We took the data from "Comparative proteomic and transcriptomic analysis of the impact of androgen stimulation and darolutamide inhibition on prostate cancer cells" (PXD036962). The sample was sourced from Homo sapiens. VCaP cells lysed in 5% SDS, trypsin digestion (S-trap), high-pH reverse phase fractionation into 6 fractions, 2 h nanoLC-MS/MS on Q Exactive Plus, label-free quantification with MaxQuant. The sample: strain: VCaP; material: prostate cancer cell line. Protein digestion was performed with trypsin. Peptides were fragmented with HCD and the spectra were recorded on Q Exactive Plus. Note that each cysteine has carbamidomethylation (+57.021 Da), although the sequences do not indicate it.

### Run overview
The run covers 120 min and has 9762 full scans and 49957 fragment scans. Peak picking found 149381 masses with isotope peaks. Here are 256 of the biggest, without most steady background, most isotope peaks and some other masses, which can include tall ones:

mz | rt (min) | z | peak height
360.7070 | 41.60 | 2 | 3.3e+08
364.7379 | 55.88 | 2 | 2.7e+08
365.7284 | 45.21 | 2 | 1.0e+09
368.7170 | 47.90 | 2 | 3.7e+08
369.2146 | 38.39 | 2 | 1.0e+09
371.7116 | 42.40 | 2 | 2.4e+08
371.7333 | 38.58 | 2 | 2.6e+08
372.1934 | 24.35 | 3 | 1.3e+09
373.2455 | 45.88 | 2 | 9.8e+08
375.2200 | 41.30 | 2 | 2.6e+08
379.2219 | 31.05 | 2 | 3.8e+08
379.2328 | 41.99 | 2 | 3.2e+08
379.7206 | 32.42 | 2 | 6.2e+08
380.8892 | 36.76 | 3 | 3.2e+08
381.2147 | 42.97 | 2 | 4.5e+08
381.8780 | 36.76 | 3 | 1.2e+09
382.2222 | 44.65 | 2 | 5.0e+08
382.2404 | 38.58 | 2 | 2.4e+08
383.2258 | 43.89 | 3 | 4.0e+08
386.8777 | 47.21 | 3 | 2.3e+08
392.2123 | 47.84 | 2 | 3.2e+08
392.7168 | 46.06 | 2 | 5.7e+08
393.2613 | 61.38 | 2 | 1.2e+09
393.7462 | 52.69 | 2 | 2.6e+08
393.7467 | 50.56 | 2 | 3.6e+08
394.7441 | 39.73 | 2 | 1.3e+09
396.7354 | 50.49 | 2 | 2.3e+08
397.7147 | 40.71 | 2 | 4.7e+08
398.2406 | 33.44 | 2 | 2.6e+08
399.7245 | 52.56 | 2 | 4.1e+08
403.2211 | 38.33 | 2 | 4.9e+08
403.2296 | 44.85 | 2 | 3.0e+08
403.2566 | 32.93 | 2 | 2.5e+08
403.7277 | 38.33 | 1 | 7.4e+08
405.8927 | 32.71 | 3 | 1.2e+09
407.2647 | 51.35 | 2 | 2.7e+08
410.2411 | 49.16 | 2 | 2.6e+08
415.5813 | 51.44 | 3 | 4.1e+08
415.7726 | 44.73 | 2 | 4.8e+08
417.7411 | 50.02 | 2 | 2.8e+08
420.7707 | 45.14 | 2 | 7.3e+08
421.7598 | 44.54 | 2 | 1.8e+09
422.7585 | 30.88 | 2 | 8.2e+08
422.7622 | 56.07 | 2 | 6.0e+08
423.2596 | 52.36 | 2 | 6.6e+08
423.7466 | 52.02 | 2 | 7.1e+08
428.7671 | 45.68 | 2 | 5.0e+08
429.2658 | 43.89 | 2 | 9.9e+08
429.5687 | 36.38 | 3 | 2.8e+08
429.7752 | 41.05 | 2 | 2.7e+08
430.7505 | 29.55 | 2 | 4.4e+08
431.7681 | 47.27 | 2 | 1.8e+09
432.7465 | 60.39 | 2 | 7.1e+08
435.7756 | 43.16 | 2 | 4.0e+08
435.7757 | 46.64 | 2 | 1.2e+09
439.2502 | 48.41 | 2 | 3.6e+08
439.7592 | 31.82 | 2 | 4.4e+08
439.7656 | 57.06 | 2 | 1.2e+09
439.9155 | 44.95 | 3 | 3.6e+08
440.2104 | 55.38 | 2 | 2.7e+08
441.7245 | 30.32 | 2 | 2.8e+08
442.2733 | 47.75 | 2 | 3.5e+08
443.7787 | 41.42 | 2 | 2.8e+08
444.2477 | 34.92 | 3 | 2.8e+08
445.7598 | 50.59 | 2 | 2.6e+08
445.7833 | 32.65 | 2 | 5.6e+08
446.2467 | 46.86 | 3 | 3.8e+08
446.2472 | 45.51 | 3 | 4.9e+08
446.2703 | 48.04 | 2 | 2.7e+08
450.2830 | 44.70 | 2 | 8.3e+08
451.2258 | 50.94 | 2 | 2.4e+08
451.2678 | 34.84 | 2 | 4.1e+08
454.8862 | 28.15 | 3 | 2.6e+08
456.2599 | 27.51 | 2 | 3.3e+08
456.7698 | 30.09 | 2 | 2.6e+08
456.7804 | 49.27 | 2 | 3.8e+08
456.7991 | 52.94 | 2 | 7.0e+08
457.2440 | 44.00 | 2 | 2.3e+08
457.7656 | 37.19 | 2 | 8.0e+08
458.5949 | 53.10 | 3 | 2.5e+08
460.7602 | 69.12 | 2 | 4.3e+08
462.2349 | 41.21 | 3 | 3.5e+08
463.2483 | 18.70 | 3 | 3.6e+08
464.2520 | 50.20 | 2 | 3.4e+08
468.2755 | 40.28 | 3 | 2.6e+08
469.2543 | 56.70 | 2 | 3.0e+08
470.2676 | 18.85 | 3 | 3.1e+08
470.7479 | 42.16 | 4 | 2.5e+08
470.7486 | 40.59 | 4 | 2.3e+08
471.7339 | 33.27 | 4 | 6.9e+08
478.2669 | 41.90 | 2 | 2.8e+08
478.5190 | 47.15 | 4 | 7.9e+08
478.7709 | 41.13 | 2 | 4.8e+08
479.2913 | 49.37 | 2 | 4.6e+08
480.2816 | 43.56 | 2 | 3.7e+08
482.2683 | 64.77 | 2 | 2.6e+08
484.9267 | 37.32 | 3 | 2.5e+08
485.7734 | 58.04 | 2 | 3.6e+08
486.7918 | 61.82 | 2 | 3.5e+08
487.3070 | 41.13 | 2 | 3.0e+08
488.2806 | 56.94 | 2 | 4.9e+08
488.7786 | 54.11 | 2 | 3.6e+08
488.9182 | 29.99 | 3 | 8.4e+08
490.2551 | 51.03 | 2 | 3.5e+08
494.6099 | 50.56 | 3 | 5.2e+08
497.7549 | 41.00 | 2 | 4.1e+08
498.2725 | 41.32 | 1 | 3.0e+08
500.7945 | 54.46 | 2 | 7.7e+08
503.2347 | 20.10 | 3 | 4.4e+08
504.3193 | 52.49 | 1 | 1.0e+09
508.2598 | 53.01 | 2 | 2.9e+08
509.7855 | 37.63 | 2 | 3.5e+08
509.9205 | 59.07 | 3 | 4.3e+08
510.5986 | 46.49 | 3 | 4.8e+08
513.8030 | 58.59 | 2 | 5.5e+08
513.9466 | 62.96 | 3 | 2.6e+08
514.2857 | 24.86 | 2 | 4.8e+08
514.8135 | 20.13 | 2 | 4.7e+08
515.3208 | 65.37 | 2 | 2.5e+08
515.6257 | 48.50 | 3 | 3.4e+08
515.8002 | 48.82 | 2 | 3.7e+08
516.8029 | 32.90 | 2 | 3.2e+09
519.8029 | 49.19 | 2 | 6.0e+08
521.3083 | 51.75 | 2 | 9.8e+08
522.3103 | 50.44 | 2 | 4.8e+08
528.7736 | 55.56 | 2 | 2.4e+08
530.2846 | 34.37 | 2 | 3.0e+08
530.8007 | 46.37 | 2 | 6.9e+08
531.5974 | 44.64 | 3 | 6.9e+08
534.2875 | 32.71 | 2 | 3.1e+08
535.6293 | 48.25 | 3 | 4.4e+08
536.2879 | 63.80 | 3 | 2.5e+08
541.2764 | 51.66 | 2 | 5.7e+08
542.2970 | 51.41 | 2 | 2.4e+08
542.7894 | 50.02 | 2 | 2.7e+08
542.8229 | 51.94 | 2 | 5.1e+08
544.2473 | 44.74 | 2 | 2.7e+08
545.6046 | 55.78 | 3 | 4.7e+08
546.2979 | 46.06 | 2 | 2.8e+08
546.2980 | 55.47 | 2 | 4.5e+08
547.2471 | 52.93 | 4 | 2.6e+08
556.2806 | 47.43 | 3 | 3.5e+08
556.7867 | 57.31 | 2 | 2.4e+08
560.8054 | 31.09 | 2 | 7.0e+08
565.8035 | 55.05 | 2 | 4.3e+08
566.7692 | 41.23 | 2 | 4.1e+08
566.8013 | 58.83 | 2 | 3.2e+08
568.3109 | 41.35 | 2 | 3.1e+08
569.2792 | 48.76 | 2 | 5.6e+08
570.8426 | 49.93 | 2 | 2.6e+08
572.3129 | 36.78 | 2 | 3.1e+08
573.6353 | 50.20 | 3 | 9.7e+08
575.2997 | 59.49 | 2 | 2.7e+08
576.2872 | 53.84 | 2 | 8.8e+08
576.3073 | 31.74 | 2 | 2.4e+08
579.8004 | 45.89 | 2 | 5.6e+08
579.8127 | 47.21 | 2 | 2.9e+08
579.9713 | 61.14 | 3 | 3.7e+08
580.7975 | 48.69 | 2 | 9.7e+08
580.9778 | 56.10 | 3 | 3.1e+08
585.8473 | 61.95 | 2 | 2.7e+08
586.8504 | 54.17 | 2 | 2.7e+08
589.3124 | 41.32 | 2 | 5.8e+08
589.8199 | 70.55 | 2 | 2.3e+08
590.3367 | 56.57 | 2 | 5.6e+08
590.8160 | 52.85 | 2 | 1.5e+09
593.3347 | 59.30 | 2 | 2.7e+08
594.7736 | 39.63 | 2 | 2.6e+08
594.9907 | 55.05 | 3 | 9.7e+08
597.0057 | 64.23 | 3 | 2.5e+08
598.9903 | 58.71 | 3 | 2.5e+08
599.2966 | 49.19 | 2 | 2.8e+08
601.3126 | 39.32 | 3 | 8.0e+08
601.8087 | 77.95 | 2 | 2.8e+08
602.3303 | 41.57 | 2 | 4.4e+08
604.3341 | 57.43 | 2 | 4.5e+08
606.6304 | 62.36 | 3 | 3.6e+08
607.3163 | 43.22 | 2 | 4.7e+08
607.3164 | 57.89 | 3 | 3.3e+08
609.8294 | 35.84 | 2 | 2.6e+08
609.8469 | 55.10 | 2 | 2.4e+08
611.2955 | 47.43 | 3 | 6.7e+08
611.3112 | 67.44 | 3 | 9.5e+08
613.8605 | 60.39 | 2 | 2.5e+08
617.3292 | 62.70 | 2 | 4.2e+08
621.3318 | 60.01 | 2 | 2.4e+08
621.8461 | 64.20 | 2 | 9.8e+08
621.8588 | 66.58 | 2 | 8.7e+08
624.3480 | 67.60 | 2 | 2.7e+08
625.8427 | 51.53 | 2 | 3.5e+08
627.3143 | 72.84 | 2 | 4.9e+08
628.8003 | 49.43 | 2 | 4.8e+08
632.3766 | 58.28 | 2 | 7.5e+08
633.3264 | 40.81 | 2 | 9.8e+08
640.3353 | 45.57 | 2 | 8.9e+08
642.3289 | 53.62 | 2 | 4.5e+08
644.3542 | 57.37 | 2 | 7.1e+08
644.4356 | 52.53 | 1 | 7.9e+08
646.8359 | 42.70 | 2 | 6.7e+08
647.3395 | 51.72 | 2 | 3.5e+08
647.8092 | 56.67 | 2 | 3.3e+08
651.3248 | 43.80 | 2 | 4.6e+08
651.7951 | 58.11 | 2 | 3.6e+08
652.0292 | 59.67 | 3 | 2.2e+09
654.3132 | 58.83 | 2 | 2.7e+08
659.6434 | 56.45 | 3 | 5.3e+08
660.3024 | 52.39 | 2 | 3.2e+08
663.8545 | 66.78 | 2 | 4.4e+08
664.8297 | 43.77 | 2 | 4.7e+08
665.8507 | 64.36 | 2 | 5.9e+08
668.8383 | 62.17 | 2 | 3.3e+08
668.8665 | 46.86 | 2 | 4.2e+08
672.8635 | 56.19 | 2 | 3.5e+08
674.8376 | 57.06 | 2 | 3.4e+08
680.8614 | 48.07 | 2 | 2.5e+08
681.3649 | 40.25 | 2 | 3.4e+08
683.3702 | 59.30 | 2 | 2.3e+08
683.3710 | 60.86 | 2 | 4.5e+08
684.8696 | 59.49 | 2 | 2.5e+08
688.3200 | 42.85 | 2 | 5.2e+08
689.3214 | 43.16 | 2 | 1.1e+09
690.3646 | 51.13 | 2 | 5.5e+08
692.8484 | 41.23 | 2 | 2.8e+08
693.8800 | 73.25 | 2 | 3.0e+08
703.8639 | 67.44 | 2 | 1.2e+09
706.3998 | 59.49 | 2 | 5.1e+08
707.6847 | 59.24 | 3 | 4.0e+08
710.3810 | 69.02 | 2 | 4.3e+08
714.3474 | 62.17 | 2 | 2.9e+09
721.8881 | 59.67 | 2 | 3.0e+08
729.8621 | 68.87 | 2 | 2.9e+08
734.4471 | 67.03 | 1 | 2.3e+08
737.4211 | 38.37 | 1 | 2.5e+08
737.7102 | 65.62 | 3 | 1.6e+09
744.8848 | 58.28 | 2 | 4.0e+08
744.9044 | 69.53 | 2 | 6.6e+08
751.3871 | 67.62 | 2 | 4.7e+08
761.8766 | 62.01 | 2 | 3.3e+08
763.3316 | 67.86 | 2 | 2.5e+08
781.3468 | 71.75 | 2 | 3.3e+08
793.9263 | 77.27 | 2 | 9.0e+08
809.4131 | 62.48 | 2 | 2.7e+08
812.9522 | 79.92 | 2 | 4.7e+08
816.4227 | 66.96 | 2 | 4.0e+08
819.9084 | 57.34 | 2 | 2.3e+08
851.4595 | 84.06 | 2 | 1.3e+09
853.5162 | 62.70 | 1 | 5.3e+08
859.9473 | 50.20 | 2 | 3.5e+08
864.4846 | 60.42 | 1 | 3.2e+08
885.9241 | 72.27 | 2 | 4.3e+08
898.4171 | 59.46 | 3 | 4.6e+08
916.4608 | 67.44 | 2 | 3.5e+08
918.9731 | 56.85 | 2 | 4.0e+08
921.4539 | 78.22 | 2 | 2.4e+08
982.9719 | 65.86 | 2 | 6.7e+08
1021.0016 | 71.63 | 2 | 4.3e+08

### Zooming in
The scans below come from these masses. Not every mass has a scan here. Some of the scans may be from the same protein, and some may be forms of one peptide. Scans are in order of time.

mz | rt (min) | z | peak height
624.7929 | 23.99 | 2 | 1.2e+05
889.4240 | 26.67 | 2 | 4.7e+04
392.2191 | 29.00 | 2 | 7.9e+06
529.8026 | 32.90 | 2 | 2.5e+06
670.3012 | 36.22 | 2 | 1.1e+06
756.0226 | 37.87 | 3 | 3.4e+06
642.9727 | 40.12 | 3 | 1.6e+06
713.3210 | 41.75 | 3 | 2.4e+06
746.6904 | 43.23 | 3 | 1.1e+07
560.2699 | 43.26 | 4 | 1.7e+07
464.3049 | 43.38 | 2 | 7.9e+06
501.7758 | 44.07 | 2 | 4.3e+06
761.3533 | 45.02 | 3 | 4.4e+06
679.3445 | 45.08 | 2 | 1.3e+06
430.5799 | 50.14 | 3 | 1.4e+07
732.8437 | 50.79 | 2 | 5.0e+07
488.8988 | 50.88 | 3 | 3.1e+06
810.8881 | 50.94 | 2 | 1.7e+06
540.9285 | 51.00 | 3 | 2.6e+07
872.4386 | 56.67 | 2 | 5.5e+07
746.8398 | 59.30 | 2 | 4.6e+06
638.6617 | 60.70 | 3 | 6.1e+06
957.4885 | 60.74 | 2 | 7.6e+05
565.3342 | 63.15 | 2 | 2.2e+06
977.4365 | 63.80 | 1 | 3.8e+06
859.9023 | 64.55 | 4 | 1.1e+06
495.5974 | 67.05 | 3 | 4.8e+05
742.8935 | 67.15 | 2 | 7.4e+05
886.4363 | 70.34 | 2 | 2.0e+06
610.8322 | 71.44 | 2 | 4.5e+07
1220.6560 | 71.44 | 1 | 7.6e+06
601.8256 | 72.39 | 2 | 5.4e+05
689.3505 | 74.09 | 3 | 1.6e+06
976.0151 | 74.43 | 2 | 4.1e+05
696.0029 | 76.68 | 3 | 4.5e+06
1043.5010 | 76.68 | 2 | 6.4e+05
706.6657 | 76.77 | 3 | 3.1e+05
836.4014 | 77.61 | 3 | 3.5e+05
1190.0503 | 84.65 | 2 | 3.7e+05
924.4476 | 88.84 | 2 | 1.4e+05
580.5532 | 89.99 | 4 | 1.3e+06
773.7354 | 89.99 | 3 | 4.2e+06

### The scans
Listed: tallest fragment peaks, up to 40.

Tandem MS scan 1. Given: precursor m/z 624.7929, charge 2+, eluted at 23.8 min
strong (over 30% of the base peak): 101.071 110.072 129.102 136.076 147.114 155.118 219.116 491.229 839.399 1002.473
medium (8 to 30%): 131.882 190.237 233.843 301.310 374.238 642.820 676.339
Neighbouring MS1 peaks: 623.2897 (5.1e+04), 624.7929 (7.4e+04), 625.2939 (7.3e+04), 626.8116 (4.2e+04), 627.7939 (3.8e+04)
Best hit: M[Oxidation]VYYGKPSCK, 99%
Assignments: a2 = 219.12 | y1-H2O = 129.10 | y4 = 491.23 | imm Y = 136.08 | y7 = 839.40 | y1 = 147.11 | y8 = 1002.47 | y6 = 676.34

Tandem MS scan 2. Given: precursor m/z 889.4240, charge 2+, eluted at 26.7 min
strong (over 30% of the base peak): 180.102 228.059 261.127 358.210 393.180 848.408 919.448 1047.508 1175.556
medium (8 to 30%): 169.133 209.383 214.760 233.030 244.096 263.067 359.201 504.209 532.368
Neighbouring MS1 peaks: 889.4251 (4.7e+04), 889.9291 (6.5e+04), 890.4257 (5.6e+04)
Best hit: IM[Oxidation]DQVQQASASSSAPNK, 90%
Assignments: y3 = 358.21 | b2 = 261.13 | y9 = 848.41 | y10 = 919.45 | y11 = 1047.51 | b4 = 504.21 | internal DQ = 244.10

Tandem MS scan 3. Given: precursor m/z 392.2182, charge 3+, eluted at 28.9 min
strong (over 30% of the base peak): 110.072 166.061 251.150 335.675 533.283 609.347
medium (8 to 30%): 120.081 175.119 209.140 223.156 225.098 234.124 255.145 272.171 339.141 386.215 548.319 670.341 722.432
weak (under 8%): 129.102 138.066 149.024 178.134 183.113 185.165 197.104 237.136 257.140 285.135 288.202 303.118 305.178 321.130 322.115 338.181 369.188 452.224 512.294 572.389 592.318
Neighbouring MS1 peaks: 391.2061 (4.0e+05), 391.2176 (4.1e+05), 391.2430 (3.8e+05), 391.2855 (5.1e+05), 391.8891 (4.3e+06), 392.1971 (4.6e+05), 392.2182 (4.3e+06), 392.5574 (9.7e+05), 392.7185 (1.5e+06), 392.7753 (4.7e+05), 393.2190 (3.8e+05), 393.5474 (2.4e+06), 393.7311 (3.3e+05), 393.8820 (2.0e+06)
Best hit: unknown

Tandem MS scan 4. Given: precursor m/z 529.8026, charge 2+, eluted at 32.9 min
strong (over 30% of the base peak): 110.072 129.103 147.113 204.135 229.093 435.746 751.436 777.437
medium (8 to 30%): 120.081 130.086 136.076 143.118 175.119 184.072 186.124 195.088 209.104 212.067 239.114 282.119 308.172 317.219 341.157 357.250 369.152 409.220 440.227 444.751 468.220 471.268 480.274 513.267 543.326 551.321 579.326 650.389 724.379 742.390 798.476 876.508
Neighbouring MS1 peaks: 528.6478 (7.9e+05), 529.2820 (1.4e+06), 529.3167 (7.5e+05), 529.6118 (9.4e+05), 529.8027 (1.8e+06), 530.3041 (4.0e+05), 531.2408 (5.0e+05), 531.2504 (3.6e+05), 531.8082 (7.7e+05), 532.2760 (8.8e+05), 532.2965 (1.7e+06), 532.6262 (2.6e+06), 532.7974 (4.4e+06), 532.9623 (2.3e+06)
Best hit: VAHTVAYLGK, 99%
Assignments: imm H = 110.07 | y1-H2O = 129.10 | y2 = 204.14 | y1 = 147.11 | y8-H2O^2+ = 435.75 | y7 = 751.44 | imm Y = 136.08 | y1-NH3 = 130.09 | y8^2+ = 444.75 | b3 = 308.17 | y3 = 317.22 | y6 = 650.39 | internal AH = 209.10 | y5 = 551.32 | a2 = 143.12 | b6 = 579.33 | internal HT = 239.11 | y2-H2O = 186.12 | y9-H2O^2+ = 471.27 | b7 = 742.39 | b4 = 409.22 | b7-H2O = 724.38

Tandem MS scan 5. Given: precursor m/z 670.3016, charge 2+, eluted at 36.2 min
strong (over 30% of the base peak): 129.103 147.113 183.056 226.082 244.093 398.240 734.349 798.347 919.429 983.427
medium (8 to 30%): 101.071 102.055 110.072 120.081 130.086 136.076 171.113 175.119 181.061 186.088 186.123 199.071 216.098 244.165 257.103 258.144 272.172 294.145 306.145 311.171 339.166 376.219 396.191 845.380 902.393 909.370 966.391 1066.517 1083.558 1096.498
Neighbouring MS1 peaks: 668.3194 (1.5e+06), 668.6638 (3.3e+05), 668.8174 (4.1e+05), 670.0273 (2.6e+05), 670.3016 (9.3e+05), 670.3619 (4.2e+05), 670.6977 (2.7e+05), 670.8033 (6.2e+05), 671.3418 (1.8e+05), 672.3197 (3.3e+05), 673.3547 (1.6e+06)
Best hit: ENLGQGW[Dioxidation]M[Oxidation]TQK, 90%
Assignments: y1-H2O = 129.10 | b2 = 244.09 | b2-H2O = 226.08 | y8 = 983.43 | y6 = 798.35 | y8-CH4SO = 919.43 | y1 = 147.11 | y6-CH4SO = 734.35 | b3-H2O = 339.17 | imm Q = 101.07 | y1-NH3 = 130.09 | a1 = 102.06 | y3 = 376.22 | y7-NH3 = 909.37 | y2-NH3 = 258.14 | b4-H2O = 396.19 | a2 = 216.10 | internal LG = 171.11 | y8-NH3 = 966.39 | internal GQ = 186.09

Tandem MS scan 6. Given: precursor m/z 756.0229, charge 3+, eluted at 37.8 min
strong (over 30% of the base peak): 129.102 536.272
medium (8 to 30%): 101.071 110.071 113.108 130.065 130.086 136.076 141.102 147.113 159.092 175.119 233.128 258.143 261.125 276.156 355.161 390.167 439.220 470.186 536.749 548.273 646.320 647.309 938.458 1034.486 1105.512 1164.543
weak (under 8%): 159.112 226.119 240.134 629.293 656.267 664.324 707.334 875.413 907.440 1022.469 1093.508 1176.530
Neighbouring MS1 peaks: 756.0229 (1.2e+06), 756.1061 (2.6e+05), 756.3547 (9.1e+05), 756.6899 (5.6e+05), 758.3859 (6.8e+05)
Best hit: [Formyl]-KLGEMWNNTAADDKQPYEK, 70% or KLGEMWNNT[Formyl]AADDKQPYEK, 10%
Assignments (best match): a1 = 129.10 | y4 = 536.27 | y1 = 147.11 | y1-NH3 = 130.09 | y2 = 276.16 | imm W = 159.09 | imm Y = 136.08 | y5-NH3 = 647.31 | y2-H2O = 258.14 | y2-NH3^2+ = 130.07 | imm Q = 101.07 | y3 = 439.22 | y5-H2O = 646.32 | y10 = 1164.54 | y9 = 1093.51 | internal QP = 226.12 | y7 = 907.44 | y8 = 1022.47 | y5 = 664.32

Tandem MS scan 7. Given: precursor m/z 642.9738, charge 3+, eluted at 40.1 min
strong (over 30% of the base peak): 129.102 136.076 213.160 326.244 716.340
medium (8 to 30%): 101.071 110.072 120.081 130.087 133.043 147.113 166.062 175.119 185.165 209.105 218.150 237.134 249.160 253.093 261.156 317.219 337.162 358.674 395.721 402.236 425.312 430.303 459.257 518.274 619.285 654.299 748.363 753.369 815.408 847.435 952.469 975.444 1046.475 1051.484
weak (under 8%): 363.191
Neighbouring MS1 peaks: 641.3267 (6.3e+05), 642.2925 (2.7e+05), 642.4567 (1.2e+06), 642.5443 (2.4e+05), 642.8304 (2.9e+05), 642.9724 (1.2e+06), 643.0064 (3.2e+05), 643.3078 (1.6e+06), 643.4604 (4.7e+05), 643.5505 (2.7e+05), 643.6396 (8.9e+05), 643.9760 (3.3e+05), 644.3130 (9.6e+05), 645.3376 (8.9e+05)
Best hit: AHQPYGVQACVPCGPGTK, 99%
Assignments: y7 = 716.34 | y1-H2O = 129.10 | imm Y = 136.08 | b7 = 753.37 | y1 = 147.11 | imm H = 110.07 | y5 = 459.26 | b3 = 337.16 | imm Q = 101.07 | y1-NH3 = 130.09 | y7^2+ = 358.67 | b6 = 654.30 | y4 = 402.24 | b2 = 209.11 | y6 = 619.29 | imm C(cam) = 133.04 | y8 = 815.41 | y9 = 975.44 | y10 = 1046.48 | b9 = 952.47

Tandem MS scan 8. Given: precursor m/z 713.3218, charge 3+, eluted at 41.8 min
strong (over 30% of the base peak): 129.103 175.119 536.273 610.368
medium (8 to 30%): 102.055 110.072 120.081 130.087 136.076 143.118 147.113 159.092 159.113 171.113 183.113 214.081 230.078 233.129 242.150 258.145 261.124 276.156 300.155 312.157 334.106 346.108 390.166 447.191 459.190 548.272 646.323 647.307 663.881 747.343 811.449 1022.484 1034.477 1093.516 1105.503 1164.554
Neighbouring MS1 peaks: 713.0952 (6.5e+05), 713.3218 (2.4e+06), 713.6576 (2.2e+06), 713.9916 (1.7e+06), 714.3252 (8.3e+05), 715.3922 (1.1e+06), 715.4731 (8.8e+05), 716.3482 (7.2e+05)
Best hit: unassigned

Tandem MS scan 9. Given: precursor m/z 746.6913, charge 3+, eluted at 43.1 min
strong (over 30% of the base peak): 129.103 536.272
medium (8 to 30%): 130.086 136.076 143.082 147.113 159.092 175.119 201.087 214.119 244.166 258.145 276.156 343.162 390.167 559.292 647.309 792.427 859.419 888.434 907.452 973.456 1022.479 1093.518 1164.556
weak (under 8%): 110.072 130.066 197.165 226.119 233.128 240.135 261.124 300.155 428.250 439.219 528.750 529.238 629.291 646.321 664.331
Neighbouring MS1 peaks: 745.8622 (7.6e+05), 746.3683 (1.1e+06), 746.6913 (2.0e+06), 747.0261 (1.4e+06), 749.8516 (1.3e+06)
Best hit: KLGEMWNNTAADDKQPYEK, 99%
Assignments: y1-H2O = 129.10 | y4 = 536.27 | y9 = 1093.52 | y1 = 147.11 | imm W = 159.09 | y10 = 1164.56 | b5 = 559.29 | imm Y = 136.08 | y8 = 1022.48 | y1-NH3 = 130.09 | y6 = 792.43 | y5-NH3 = 647.31 | internal AA = 143.08 | y2-H2O = 258.15 | b7 = 859.42 | y2 = 276.16 | b8 = 973.46 | internal PYE = 390.17 | y7 = 907.45 | b9-H2O^2+ = 528.75 | internal LGE = 300.16 | y5-H2O = 646.32 | internal PY = 261.12 | internal QP = 226.12 | b4 = 428.25 | y5 = 664.33 | b9-NH3^2+ = 529.24 | y3 = 439.22 | internal PY-CO = 233.13

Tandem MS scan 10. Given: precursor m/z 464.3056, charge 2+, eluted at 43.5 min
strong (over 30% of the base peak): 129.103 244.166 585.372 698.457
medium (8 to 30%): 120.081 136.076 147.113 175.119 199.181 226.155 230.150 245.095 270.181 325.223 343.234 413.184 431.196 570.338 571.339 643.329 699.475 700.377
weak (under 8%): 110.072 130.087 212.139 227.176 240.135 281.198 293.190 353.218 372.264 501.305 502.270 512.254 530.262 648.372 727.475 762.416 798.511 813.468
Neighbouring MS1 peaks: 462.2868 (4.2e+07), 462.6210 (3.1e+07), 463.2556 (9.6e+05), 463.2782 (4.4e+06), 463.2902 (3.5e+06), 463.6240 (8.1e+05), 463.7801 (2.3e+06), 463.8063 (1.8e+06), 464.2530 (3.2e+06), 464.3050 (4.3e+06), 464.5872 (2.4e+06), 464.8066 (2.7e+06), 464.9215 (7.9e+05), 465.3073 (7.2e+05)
Best hit: TKLPVTLR, 98%
Assignments: y5 = 585.37 | y6 = 698.46 | b2 = 230.15 | y1 = 175.12 | b3 = 343.23 | b5^2+ = 270.18 | b3-H2O = 325.22 | y5^2+ = 293.19 | b2-H2O = 212.14

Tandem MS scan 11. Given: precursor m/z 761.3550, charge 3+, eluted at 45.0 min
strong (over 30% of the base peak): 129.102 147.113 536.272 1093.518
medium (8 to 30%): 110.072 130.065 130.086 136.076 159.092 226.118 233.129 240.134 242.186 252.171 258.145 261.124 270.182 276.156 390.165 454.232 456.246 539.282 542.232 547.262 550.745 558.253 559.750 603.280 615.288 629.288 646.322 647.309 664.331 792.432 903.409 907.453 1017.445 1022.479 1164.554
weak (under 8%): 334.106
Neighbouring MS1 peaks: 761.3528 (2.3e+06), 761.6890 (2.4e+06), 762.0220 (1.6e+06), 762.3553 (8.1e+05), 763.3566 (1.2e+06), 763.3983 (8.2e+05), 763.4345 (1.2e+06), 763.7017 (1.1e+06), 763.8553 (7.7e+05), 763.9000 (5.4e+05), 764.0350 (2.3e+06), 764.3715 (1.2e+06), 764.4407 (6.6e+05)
Compared with scan 9, the neutral mass is about 43.99 Da heavier. Recurring here: scan 9's y2, y4, y5, y6, y7, y8, y9 and y10. Moved by the same mass: that scan's b5 to 603.28, b7 to 903.41, b8 to 1017.45.
Best hit: [Formyl]-KLGEM[Oxidation]WNNTAADDKQPYEK, 85%
Assignments: y4 = 536.27 | a1 = 129.10 | y9 = 1093.52 | y1 = 147.11 | b2-H2O = 252.17 | b9-H2O^2+ = 550.75 | y1-NH3 = 130.09 | y8 = 1022.48 | y2-H2O = 258.15 | imm Y = 136.08 | b2 = 270.18 | y10 = 1164.55 | y5-NH3 = 647.31 | y2 = 276.16 | y7 = 907.45 | b9^2+ = 559.75 | b5-CH4SO = 539.28 | y6 = 792.43 | b8 = 1017.45 | internal PYE = 390.17 | imm W = 159.09 | b5 = 603.28 | y5-H2O = 646.32 | a2 = 242.19 | b7 = 903.41 | y5 = 664.33 | y7^2+ = 454.23 | y9^2+ = 547.26 | internal PY = 261.12 | internal QP = 226.12 | internal PY-CO = 233.13 | b4 = 456.25 | internal GEM[Oxidation] = 334.11

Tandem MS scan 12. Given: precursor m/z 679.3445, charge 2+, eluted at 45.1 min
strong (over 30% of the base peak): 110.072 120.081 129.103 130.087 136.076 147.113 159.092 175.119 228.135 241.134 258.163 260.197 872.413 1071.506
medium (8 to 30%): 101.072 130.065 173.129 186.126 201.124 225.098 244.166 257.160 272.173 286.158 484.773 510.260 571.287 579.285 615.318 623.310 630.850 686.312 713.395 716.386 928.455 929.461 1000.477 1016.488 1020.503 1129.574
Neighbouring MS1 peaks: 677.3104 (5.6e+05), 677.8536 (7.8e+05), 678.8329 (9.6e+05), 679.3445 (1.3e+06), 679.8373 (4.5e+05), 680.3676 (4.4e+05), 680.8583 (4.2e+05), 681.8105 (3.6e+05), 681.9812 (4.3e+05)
Best hit: ISHGEVLEW[Dioxidation]QK, 40%
Assignments: imm H = 110.07 | y1-H2O = 129.10 | y1 = 147.11 | y1-NH3 = 130.09 | imm W = 159.09 | b2 = 201.12 | imm Q = 101.07 | a2 = 173.13 | b6 = 623.31 | y9^2+ = 579.29 | y8 = 1020.50 | y2-H2O = 257.16

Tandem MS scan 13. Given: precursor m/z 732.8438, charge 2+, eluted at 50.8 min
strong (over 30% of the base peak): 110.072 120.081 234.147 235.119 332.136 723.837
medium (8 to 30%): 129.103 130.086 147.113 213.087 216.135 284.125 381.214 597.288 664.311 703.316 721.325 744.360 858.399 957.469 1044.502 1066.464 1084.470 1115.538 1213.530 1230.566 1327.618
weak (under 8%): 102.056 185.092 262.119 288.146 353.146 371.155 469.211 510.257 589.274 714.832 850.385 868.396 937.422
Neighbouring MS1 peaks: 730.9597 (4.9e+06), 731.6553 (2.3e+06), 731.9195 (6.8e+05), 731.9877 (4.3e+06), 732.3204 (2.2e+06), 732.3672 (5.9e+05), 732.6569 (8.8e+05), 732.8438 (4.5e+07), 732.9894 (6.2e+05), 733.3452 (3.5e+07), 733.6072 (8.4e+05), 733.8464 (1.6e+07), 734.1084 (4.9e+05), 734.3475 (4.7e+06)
Best hit: HPDASVNFSEFSK, 99%
Assignments: imm H = 110.07 | b2 = 235.12 | imm F = 120.08 | b3-H2O = 332.14 | p-H2O^2+ = 723.84 | y2 = 234.15 | y3 = 381.21 | y1-H2O = 129.10 | y10 = 1115.54 | y11 = 1230.57 | y12 = 1327.62 | y1 = 147.11 | y7 = 858.40 | internal PD = 213.09 | b10-H2O = 1066.46 | y5 = 597.29 | internal PDA = 284.13 | y1-NH3 = 130.09 | y6 = 744.36 | y9 = 1044.50 | b11-H2O = 1213.53 | b7 = 721.33 | b10 = 1084.47 | y2-H2O = 216.14 | y12^2+ = 664.31 | b7-H2O = 703.32 | y8 = 957.47 | internal PD-CO = 185.09 | y4 = 510.26 | b9-H2O = 937.42 | b8-H2O = 850.39 | internal PDAS = 371.16 | imm E = 102.06 | b6-H2O = 589.27 | b9-H2O^2+ = 469.21 | b8 = 868.40 | internal NF = 262.12

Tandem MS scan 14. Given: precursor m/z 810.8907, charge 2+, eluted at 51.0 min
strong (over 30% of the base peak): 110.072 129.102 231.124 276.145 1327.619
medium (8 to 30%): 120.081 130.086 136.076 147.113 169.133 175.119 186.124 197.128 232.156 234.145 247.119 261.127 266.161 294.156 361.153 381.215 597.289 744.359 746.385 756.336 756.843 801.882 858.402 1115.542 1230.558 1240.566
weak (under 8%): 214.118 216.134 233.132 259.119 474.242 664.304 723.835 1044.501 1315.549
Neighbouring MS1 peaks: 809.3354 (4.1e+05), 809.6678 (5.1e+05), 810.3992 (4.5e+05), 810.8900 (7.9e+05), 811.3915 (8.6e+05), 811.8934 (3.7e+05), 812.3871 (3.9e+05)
Compared with scan 13, the neutral mass is about 156.09 Da heavier. Recurring here: that scan's y3, y5, y6, y7, y9, y10, y11 and y12. Shifted by that mass: scan 13's b10 to 1240.57 (b11 here).
Best hit: [Formyl]-KHPDASVNFSEFSK, 85%
Assignments: b2-H2O = 276.15 | y12 = 1327.62 | imm H = 110.07 | a1 = 129.10 | imm F = 120.08 | y1 = 147.11 | y2 = 234.15 | y3 = 381.22 | b2 = 294.16 | internal VN-CO = 186.12 | y10 = 1115.54 | y7 = 858.40 | y1-NH3 = 130.09 | a2 = 266.16 | y6 = 744.36 | y5 = 597.29 | b11 = 1240.57 | y11 = 1230.56 | p-H2O^2+ = 801.88 | y13-H2O^2+ = 723.84 | y9 = 1044.50 | internal VN = 214.12 | y2-H2O = 216.13 | b6 = 664.30

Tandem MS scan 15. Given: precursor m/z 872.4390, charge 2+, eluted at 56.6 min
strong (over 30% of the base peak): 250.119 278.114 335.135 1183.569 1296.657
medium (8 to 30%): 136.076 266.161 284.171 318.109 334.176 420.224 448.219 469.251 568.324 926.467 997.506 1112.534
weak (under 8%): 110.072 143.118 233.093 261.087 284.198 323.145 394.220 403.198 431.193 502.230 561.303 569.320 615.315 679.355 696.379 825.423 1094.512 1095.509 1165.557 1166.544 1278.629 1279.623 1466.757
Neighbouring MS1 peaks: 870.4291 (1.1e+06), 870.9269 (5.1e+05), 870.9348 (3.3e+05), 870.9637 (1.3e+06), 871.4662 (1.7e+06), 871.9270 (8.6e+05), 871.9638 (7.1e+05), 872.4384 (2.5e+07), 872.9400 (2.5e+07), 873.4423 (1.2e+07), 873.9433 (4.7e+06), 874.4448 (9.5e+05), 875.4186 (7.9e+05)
Best hit: NYGILADATEQVGQHK, 99%
Assignments: b3 = 335.14 | b2 = 278.11 | a2 = 250.12 | y11 = 1183.57 | y12 = 1296.66 | y10 = 1112.53 | y4 = 469.25 | b4 = 448.22 | y9 = 997.51 | y5 = 568.32 | y8 = 926.47 | y2 = 284.17 | imm Y = 136.08 | a4 = 420.22 | b3-NH3 = 318.11 | internal YGI = 334.18 | y2-H2O = 266.16 | y14 = 1466.76 | b4-NH3 = 431.19 | y7 = 825.42 | y6 = 696.38 | b6-NH3 = 615.32 | b2-NH3 = 261.09 | y11-H2O = 1165.56 | y11-NH3 = 1166.54 | y6-NH3 = 679.36 | b5 = 561.30 | internal GIL = 284.20 | imm H = 110.07 | y12-NH3 = 1279.62 | y10-NH3 = 1095.51 | internal GQH = 323.15 | y3-H2O = 394.22

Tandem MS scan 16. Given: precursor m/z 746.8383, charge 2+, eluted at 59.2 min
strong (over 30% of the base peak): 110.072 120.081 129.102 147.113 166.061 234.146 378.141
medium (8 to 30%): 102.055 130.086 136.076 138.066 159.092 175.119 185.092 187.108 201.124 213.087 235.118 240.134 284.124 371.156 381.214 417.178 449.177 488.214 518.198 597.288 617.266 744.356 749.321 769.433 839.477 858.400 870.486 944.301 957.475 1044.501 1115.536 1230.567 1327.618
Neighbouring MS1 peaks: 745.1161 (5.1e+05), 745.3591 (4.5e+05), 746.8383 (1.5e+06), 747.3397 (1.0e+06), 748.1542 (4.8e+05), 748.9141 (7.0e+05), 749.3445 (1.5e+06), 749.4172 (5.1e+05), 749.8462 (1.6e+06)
Compared with scan 13, the neutral mass is about 27.99 Da heavier. Recurring here: scan 13's y5, y6, y7, y8, y9, y10, y11 and y12. Moved by the same mass: scan 13's b7 to 749.32.
Best hit: [Formyl]-HPDASVNFSEFSK, 90%
Assignments: imm F = 120.08 | imm H = 110.07 | b1 = 166.06 | y1-H2O = 129.10 | y2 = 234.15 | b3 = 378.14 | y1 = 147.11 | y3 = 381.21 | y7 = 858.40 | internal PD = 213.09 | y10 = 1115.54 | internal PDA = 284.12 | y12 = 1327.62 | y11 = 1230.57 | a1 = 138.07 | y1-NH3 = 130.09 | y9 = 1044.50 | b4 = 449.18 | b7 = 749.32 | y5 = 597.29 | internal SV = 187.11 | a2 = 235.12 | imm E = 102.06 | b6-H2O = 617.27 | y6 = 744.36 | b5-H2O = 518.20 | internal PDAS = 371.16 | y8 = 957.48 | internal PD-CO = 185.09

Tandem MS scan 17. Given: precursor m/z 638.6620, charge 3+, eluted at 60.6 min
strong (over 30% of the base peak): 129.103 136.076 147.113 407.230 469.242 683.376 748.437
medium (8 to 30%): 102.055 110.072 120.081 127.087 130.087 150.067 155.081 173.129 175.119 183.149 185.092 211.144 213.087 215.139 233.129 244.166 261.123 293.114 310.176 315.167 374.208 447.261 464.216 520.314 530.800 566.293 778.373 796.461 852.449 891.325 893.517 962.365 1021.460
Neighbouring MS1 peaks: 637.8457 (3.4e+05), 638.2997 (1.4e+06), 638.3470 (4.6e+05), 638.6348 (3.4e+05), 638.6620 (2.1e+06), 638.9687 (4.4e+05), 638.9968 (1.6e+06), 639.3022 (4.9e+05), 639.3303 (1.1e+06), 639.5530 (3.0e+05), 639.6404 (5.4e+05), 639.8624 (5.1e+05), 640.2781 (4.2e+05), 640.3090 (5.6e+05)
Best hit: KGEPGPPDADGPLYLPYK, 99%
Assignments: y3 = 407.23 | imm Y = 136.08 | b5 = 469.24 | y1-H2O = 129.10 | y1 = 147.11 | y5 = 683.38 | b3 = 315.17 | y4 = 520.31 | b8 = 778.37 | y1-NH3 = 130.09 | y2 = 310.18 | internal PG = 155.08 | internal PL-CO = 183.15 | y6 = 796.46 | b11 = 1021.46 | y7^2+ = 447.26 | internal PY-CO = 233.13 | internal PL = 211.14 | y7 = 893.52 | internal PGPPD = 464.22 | internal PLY = 374.21 | internal PD = 213.09 | internal PY = 261.12 | internal PG-CO = 127.09 | internal PD-CO = 185.09 | b6 = 566.29 | imm E = 102.06

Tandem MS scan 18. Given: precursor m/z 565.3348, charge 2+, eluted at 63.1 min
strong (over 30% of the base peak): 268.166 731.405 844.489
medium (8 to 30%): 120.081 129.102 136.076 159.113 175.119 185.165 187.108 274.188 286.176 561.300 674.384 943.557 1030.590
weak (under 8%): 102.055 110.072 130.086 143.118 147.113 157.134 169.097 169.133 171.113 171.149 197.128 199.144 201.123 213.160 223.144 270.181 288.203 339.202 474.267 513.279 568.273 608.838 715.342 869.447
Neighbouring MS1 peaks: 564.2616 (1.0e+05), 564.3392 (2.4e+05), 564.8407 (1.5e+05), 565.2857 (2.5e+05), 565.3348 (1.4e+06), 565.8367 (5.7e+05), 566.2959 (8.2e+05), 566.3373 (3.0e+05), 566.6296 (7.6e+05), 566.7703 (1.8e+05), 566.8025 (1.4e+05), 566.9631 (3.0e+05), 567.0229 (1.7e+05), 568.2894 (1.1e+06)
Best hit: VSVIGLSAEVR, 99%
Assignments: y7 = 731.41 | y8 = 844.49 | b3-H2O = 268.17 | y5 = 561.30 | b2 = 187.11 | y2 = 274.19 | y1 = 175.12 | y6 = 674.38 | internal VI-CO = 185.17 | a2 = 159.11 | y9 = 943.56 | b3 = 286.18 | y10 = 1030.59 | y4 = 474.27 | b2-H2O = 169.10 | imm E = 102.06 | internal IG = 171.11 | internal VI = 213.16 | internal LS = 201.12 | internal VIG = 270.18 | internal IG-CO = 143.12

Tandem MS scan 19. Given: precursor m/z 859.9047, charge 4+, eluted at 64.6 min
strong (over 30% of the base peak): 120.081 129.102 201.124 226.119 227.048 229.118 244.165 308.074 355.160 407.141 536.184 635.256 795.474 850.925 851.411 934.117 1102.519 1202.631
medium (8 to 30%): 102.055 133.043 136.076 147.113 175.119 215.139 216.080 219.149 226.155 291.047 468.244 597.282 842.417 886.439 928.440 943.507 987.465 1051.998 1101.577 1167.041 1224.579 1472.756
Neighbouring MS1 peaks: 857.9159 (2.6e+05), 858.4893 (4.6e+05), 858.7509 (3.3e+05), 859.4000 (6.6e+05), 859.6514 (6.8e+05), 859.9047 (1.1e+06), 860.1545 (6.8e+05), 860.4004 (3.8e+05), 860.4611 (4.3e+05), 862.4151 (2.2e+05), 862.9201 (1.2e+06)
Best hit: CM[Oxidation]VEVPQELETSTGHSLEKEFTNQEAAEPK with an M+2 precursor, 90%
Assignments: y2 = 244.17 | b2 = 308.07 | b4 = 536.18 | internal PQ = 226.12 | b5 = 635.26 | y1-H2O = 129.10 | b3 = 407.14 | internal PQE = 355.16 | internal VE = 229.12 | internal SL = 201.12 | imm F = 120.08 | y20^2+ = 1102.52 | y25^3+ = 934.12 | y21^2+ = 1167.04 | b21^2+ = 1224.58 | y1 = 147.11 | y8 = 886.44 | y2-H2O = 226.16 | y9 = 987.47 | internal PQEL = 468.24 | y19^2+ = 1052.00 | imm E = 102.06 | a1 = 133.04

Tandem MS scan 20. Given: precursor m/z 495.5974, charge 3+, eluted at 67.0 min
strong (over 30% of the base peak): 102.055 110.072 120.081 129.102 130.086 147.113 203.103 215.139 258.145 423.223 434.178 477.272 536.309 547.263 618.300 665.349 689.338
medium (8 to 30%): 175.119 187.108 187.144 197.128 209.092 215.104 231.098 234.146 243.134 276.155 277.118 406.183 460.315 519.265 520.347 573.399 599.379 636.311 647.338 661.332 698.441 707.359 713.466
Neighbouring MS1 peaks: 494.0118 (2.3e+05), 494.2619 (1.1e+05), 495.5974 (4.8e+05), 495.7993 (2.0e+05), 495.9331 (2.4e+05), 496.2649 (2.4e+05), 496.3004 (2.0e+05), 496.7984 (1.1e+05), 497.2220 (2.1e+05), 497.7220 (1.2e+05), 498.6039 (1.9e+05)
Best hit: EANHLAAIEIFEK, 99%
Assignments: imm F = 120.08 | y1 = 147.11 | b6-H2O = 618.30 | b5-H2O = 547.26 | y1-H2O = 129.10 | b7-H2O = 689.34 | b4-H2O = 434.18 | y3 = 423.22 | a1 = 102.06 | y5 = 665.35 | y1-NH3 = 130.09 | y4 = 536.31 | internal IE-CO = 215.14 | imm H = 110.07 | y2-H2O = 258.15 | b12-NH3^2+ = 661.33 | y2 = 276.16 | internal IE = 243.13 | internal FE = 277.12 | y5-H2O = 647.34 | b6 = 636.31

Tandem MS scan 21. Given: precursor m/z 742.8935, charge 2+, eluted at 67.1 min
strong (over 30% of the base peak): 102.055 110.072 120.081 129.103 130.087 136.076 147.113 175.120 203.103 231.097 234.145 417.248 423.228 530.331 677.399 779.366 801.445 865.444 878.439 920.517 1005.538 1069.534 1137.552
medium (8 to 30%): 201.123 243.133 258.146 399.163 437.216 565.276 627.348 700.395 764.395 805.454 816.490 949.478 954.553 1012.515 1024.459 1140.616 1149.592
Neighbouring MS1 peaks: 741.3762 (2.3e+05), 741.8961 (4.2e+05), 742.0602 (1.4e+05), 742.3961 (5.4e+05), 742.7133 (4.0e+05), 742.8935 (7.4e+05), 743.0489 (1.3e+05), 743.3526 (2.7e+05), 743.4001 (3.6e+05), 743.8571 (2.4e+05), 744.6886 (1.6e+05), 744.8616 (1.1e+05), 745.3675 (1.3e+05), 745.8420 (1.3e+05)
Best hit: EANHLAAIEIFEK, 90%
Assignments: y1-H2O = 129.10 | imm F = 120.08 | y1 = 147.11 | imm H = 110.07 | y1-NH3 = 130.09 | y8 = 920.52 | y3 = 423.23 | a1 = 102.06 | y2-H2O = 258.15 | b5 = 565.28 | b9 = 949.48

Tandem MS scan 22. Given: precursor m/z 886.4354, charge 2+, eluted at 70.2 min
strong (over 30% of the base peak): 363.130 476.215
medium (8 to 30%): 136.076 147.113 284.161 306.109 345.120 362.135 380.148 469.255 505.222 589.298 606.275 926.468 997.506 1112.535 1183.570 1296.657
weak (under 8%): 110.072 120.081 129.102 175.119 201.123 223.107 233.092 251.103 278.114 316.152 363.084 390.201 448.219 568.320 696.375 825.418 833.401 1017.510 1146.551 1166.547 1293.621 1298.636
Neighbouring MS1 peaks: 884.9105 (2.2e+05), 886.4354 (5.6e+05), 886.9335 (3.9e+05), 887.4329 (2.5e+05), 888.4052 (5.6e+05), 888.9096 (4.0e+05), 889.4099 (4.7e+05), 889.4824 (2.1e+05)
Compared with scan 15, the neutral mass is about 27.99 Da heavier. Shared peaks include that scan's y5, y6, y7, y8, y9, y10, y11 and y12. Moved by the same mass: scan 15's b2 to 306.11, b3 to 363.13, b4 to 476.22, b5 to 589.30.
Best hit: [Formyl]-NYGILADATEQVGQHK, 90%
Assignments: b3 = 363.13 | b4 = 476.22 | imm Y = 136.08 | y11 = 1183.57 | b2 = 306.11 | y12 = 1296.66 | y10 = 1112.54 | y4 = 469.26 | b3-H2O = 345.12 | y9 = 997.51 | b5 = 589.30 | y1 = 147.11 | y8 = 926.47 | y1-H2O = 129.10 | a4 = 448.22 | a2 = 278.11 | y6 = 696.38 | y7 = 825.42 | imm H = 110.07 | y5 = 568.32 | y11-NH3 = 1166.55

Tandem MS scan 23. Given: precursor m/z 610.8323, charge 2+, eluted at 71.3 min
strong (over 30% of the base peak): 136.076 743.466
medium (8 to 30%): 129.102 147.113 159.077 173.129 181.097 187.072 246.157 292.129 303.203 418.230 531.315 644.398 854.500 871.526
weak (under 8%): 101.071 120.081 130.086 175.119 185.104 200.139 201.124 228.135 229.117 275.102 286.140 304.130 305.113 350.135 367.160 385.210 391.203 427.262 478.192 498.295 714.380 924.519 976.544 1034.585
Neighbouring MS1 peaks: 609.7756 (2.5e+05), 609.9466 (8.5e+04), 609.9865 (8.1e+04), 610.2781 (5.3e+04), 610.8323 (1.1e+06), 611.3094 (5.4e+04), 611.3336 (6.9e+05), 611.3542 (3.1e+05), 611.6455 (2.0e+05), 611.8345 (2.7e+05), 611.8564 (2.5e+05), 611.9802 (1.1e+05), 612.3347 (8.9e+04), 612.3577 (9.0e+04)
Best hit: DAYQVILDGVK, 99%
Assignments: imm Y = 136.08 | y7 = 743.47 | y6 = 644.40 | internal YQ = 292.13 | y3 = 303.20 | a2 = 159.08 | y5 = 531.32 | y8-NH3 = 854.50 | y1 = 147.11 | y4 = 418.23 | y8 = 871.53 | b2 = 187.07 | y1-H2O = 129.10 | b3 = 350.14 | internal LD-CO = 201.12 | internal LDG = 286.14 | y1-NH3 = 130.09 | internal LDGV = 385.21 | imm Q = 101.07 | y9 = 1034.59 | b4 = 478.19 | internal QV-CO = 200.14 | internal LD = 229.12 | internal QV = 228.14 | y8-H2O^2+ = 427.26

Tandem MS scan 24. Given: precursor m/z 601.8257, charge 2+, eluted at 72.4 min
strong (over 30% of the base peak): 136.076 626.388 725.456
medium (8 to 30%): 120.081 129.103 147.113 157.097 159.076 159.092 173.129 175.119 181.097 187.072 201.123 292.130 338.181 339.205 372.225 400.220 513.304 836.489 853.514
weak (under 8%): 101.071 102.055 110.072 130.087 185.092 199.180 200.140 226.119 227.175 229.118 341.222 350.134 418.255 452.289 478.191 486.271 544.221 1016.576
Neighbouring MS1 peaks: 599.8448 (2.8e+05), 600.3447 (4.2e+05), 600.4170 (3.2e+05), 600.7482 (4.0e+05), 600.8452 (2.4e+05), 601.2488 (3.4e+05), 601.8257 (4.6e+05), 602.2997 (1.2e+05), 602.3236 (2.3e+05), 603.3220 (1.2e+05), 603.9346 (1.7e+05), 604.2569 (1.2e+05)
Relative to scan 23, this peptide measures about 18.01 Da lighter. The peaks in common include scan 23's b2, b3, b4 and y1. Shifted by that mass: that scan's y4 to 400.22, y5 to 513.30, y6 to 626.39, y7 to 725.46, y8 to 853.51.
Best hit: DAYQVILD[Dehydrated]GVK, 85%
Assignments: imm Y = 136.08 | y7 = 725.46 | y6 = 626.39 | y5 = 513.30 | internal YQ = 292.13 | y8-NH3 = 836.49 | y1-H2O = 129.10 | a2 = 159.08 | y1 = 147.11 | y4 = 400.22 | y8 = 853.51 | b2 = 187.07 | internal GV = 157.10 | internal IL-CO = 199.18 | y9 = 1016.58 | y1-NH3 = 130.09 | b3 = 350.13 | internal IL = 227.18 | imm Q = 101.07 | y8-H2O^2+ = 418.26 | b4 = 478.19

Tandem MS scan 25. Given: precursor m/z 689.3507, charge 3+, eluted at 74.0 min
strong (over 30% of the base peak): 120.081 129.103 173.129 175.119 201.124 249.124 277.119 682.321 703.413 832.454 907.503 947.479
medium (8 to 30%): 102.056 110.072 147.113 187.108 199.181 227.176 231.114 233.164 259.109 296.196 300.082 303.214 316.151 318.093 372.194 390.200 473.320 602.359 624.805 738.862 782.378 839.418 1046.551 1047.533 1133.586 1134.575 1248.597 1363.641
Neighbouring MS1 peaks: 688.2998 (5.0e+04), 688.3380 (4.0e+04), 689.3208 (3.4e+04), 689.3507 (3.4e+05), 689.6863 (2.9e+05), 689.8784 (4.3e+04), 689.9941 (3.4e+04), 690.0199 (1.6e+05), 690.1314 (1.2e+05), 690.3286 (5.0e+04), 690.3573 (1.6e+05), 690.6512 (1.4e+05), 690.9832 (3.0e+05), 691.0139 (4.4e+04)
Best hit: EFLLSLDDSVDETEAVKR, 99%
Assignments: y8 = 947.48 | a2 = 249.12 | b2 = 277.12 | internal LS-CO = 173.13 | imm F = 120.08 | y1 = 175.12 | internal LS = 201.12 | y12^2+ = 682.32 | y7 = 832.45 | y14^2+ = 782.38 | b12 = 1363.64 | b3-H2O = 372.19 | y10 = 1133.59 | y9 = 1046.55 | y4 = 473.32 | b3 = 390.20 | b2-H2O = 259.11 | y2 = 303.21 | a1 = 102.06 | y11 = 1248.60 | internal LL-CO = 199.18 | y13^2+ = 738.86 | internal SV = 187.11 | y11^2+ = 624.81 | internal SLD = 316.15 | internal DDS = 318.09 | y5 = 602.36 | internal DDS-H2O = 300.08 | internal LL = 227.18

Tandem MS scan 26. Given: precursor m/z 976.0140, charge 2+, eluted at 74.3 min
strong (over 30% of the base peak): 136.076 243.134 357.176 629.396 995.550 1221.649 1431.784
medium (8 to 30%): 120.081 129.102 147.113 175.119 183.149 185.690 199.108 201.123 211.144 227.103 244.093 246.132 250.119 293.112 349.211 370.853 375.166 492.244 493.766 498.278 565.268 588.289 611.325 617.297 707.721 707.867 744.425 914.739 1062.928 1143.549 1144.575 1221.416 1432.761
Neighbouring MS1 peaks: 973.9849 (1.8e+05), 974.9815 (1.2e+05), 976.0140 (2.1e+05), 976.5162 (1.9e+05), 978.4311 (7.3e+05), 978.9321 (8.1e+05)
Best hit: LENYPIPEPGPN[Deamidated]EVLLR, 98%
Assignments: y11 = 1221.65 | y9 = 995.55 | b3 = 357.18 | y13 = 1431.78 | imm Y = 136.08 | y5 = 629.40 | b2 = 243.13 | internal PI = 211.14 | y9^2+ = 498.28 | y1 = 175.12 | internal PI-CO = 183.15 | internal PE = 227.10 | y11^2+ = 611.33 | internal EN = 244.09 | internal NYP = 375.17 | y6 = 744.43 | b5 = 617.30 | internal PE-CO = 199.11

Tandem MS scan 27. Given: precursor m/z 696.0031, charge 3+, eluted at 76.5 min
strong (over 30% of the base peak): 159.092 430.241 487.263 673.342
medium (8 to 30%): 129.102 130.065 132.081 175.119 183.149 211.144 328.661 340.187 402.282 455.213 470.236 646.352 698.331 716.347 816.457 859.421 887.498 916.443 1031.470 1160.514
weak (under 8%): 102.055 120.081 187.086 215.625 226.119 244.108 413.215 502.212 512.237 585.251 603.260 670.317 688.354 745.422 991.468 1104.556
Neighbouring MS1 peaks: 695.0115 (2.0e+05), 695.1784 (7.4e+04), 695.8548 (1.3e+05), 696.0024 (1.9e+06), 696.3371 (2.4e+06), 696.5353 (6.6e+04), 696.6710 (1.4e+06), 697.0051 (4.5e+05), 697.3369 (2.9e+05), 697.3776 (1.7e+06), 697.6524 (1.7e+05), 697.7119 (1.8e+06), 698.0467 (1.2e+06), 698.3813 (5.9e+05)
Best hit: DKEETLPLEDGWWGPGTR, 99%
Assignments: y5 = 487.26 | imm W = 159.09 | y6 = 673.34 | y4 = 430.24 | b6 = 716.35 | b6-H2O = 698.33 | y8 = 916.44 | internal LP-CO = 183.15 | internal PLED = 455.21 | y9 = 1031.47 | internal LP = 211.14 | internal PLE = 340.19 | y1 = 175.12 | y10 = 1160.51 | y7 = 859.42 | y6-NH3^2+ = 328.66 | y5-NH3 = 470.24 | y4^2+ = 215.63 | imm E = 102.06 | y4-NH3 = 413.22 | b4 = 502.21 | internal PLEDG = 512.24 | a6 = 688.35 | b2-H2O = 226.12 | b5 = 603.26 | internal GW = 244.11 | b5-H2O = 585.25

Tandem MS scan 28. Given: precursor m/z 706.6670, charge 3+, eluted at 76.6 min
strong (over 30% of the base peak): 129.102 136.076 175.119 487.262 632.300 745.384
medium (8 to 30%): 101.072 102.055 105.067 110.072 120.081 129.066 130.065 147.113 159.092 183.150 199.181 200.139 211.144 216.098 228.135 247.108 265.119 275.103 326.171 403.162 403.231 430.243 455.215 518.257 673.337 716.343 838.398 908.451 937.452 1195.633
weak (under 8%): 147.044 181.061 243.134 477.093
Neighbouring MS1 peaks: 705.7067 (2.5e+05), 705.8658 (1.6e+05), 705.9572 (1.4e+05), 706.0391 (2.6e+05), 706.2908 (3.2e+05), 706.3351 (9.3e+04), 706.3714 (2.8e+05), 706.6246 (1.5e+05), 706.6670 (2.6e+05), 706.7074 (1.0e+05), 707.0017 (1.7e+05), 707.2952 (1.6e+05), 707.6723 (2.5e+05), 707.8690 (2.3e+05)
Best hit: DKEETLPLEDGW[Dioxidation]WGPGTR, 35%
Assignments: y1 = 175.12 | y5 = 487.26 | y4 = 430.24 | imm E = 102.06 | imm W = 159.09 | b6 = 716.34 | y6 = 673.34

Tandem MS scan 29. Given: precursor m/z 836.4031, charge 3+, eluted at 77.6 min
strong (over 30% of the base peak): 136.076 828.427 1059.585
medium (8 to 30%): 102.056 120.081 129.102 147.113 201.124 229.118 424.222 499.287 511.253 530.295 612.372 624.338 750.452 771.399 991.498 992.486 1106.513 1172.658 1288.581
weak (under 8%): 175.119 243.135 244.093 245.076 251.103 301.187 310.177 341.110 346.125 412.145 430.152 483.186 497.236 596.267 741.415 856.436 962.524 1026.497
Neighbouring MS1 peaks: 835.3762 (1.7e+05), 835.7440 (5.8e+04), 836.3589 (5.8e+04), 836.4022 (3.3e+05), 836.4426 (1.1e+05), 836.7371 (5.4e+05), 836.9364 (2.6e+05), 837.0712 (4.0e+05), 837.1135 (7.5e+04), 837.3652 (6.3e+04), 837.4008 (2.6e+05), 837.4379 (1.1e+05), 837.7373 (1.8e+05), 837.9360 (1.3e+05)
Best hit: KEQLLEDSTEDLDYGFLSNYK, 99%
Assignments: y7 = 828.43 | imm Y = 136.08 | y4 = 511.25 | y8 = 991.50 | y1-H2O = 129.10 | y5 = 624.34 | imm F = 120.08 | y9 = 1106.51 | y3 = 424.22 | b5 = 612.37 | internal LS = 201.12 | b11 = 1288.58 | y1 = 147.11 | internal DL = 229.12 | y6 = 771.40 | b4 = 499.29 | imm E = 102.06 | internal DYGF = 483.19 | internal TED = 346.13 | y2 = 310.18 | b7 = 856.44 | b6 = 741.42 | internal ED = 245.08 | internal LE = 243.14 | b9-H2O = 1026.50

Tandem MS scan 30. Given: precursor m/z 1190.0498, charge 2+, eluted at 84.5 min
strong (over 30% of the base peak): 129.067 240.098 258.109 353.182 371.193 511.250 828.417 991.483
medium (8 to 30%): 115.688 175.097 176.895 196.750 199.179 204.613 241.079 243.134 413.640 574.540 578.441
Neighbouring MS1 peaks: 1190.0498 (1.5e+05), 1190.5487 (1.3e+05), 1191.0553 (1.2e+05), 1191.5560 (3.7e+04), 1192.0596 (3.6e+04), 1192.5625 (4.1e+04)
Compared with scan 29, this peptide measures about 128.10 Da lighter. Recurring here: that scan's y4, y7 and y8. Moved by the same mass: scan 29's b4 to 371.19 (b3 here).
Best hit: EQLLEDSTEDLDYGFLSNYK, 90%
Assignments: b3-H2O = 353.18 | b2 = 258.11 | b2-H2O = 240.10 | b3 = 371.19 | y4 = 511.25 | y8 = 991.48 | y7 = 828.42 | internal LE = 243.13 | b2-NH3 = 241.08

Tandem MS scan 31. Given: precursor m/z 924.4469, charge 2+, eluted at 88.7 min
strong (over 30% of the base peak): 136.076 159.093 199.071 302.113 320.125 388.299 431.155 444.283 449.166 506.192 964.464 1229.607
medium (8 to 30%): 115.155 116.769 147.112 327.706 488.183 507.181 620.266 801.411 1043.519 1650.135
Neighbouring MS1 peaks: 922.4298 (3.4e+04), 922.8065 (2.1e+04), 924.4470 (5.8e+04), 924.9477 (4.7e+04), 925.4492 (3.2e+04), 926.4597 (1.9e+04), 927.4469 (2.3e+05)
Best hit: [Formyl]-GFSEGLWEIENNPTVK, 90%
Assignments: b5 = 506.19 | y4 = 444.28 | b4-H2O = 431.16 | b3-H2O = 302.11 | y10 = 1229.61 | b3 = 320.13 | b4 = 449.17 | imm W = 159.09 | y9 = 1043.52 | y7 = 801.41 | y1 = 147.11 | b5-H2O = 488.18

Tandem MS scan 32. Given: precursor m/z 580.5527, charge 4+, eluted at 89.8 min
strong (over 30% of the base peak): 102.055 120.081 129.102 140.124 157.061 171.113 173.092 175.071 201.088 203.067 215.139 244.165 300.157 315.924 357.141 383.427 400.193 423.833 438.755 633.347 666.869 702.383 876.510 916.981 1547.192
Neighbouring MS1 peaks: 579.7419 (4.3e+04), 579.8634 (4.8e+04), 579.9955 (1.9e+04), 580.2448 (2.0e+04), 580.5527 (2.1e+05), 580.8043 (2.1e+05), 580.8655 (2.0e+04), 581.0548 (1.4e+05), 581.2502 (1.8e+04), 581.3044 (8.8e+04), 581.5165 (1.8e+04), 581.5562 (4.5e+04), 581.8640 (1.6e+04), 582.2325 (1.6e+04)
Best hit: SDTALEEAVAEVLDHRPIEPK, 90%
Assignments: y2 = 244.17 | y12^2+ = 702.38 | y7 = 876.51 | b2 = 203.07 | imm E = 102.06 | y7^2+ = 438.76 | b4-H2O = 357.14 | internal EAV = 300.16 | y11^2+ = 666.87 | y1-H2O = 129.10 | a2 = 175.07

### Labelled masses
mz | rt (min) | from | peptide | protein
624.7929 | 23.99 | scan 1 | M[Oxidation]VYYGKPSCK | NOL9
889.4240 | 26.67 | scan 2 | IM[Oxidation]DQVQQASASSSAPNK | APC
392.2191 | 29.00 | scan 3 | unknown | -
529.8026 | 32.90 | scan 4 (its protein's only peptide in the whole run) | VAHTVAYLGK | PTGES (rests on one peptide)
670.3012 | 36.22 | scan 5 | ENLGQGW[Dioxidation]M[Oxidation]TQK | EPHX1
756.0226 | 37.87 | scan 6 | [Formyl]-KLGEMWNNTAADDKQPYEK (site uncertain) | HMGB1
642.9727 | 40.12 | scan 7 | AHQPYGVQACVPCGPGTK | ELAPOR1
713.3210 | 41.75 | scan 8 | unknown | -
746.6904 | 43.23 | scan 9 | KLGEMWNNTAADDKQPYEK | HMGB1
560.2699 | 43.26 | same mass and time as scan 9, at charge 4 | KLGEMWNNTAADDKQPYEK | HMGB1
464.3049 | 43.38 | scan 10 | TKLPVTLR | COG3
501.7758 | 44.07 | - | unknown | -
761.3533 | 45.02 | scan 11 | [Formyl]-KLGEM[Oxidation]WNNTAADDKQPYEK | HMGB1
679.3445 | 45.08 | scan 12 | ISHGEVLEW[Dioxidation]QK (only a guess) | SRRT, if the peptide is right
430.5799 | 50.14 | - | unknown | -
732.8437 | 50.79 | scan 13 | HPDASVNFSEFSK | HMGB1
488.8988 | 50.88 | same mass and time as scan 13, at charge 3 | HPDASVNFSEFSK | HMGB1
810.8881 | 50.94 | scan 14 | [Formyl]-KHPDASVNFSEFSK | HMGB1
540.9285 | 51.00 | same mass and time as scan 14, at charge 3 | [Formyl]-KHPDASVNFSEFSK | HMGB1
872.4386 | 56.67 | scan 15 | NYGILADATEQVGQHK | API5
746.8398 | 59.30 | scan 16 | [Formyl]-HPDASVNFSEFSK | HMGB1
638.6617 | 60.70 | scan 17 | KGEPGPPDADGPLYLPYK | RRBP1
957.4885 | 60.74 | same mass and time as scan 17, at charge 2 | KGEPGPPDADGPLYLPYK | RRBP1
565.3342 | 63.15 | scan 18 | VSVIGLSAEVR | GTF2H2C (or a close relative)
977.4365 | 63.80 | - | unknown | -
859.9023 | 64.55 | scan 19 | CM[Oxidation]VEVPQELETSTGHSLEKEFTNQEAAEPK with an M+2 precursor | LRRFIP1
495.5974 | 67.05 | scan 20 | EANHLAAIEIFEK | N4BP2
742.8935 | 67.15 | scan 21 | EANHLAAIEIFEK | N4BP2
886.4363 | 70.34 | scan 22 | [Formyl]-NYGILADATEQVGQHK | API5
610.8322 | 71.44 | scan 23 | DAYQVILDGVK | API5
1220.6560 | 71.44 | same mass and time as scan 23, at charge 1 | DAYQVILDGVK | API5
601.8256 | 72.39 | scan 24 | DAYQVILD[Dehydrated]GVK | API5
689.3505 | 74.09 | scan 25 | EFLLSLDDSVDETEAVKR | SRRT
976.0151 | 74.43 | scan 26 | LENYPIPEPGPN[Deamidated]EVLLR | SORD
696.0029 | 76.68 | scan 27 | DKEETLPLEDGWWGPGTR | EPHX1
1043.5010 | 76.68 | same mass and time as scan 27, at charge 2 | DKEETLPLEDGWWGPGTR | EPHX1
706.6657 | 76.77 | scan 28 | DKEETLPLEDGW[Dioxidation]WGPGTR (only a guess) | EPHX1, if the peptide is right
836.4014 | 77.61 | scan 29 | KEQLLEDSTEDLDYGFLSNYK | HELZ
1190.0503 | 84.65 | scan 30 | EQLLEDSTEDLDYGFLSNYK | HELZ
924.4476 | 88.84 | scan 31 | [Formyl]-GFSEGLWEIENNPTVK | HDGF
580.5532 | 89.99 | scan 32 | SDTALEEAVAEVLDHRPIEPK | PRUNE1
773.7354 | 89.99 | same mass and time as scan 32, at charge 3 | SDTALEEAVAEVLDHRPIEPK | PRUNE1

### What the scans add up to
- Scans 5 and 27: 2 peptides of Epoxide hydrolase 1 (EPHX1, P07099). These scans cover residues 22-39 and 376-386 of its 455 residues. Scan 28 may belong here too.
- Scans 6, 9, 11, 13, 14 and 16: 3 peptides of High mobility group protein B1 (HMGB1, P09429). These scans cover residues 30-43 and 128-146 of its 215 residues.
- Scans 15, 22, 23 and 24: 2 peptides of Apoptosis inhibitor 5 (API5, Q9BZZ5). These scans cover residues 10-36 of its 524 residues.
- Scans 29 and 30: 2 peptides of Probable helicase with zinc finger domain (HELZ, P42694). These scans cover residues 1012-1032 of its 1942 residues.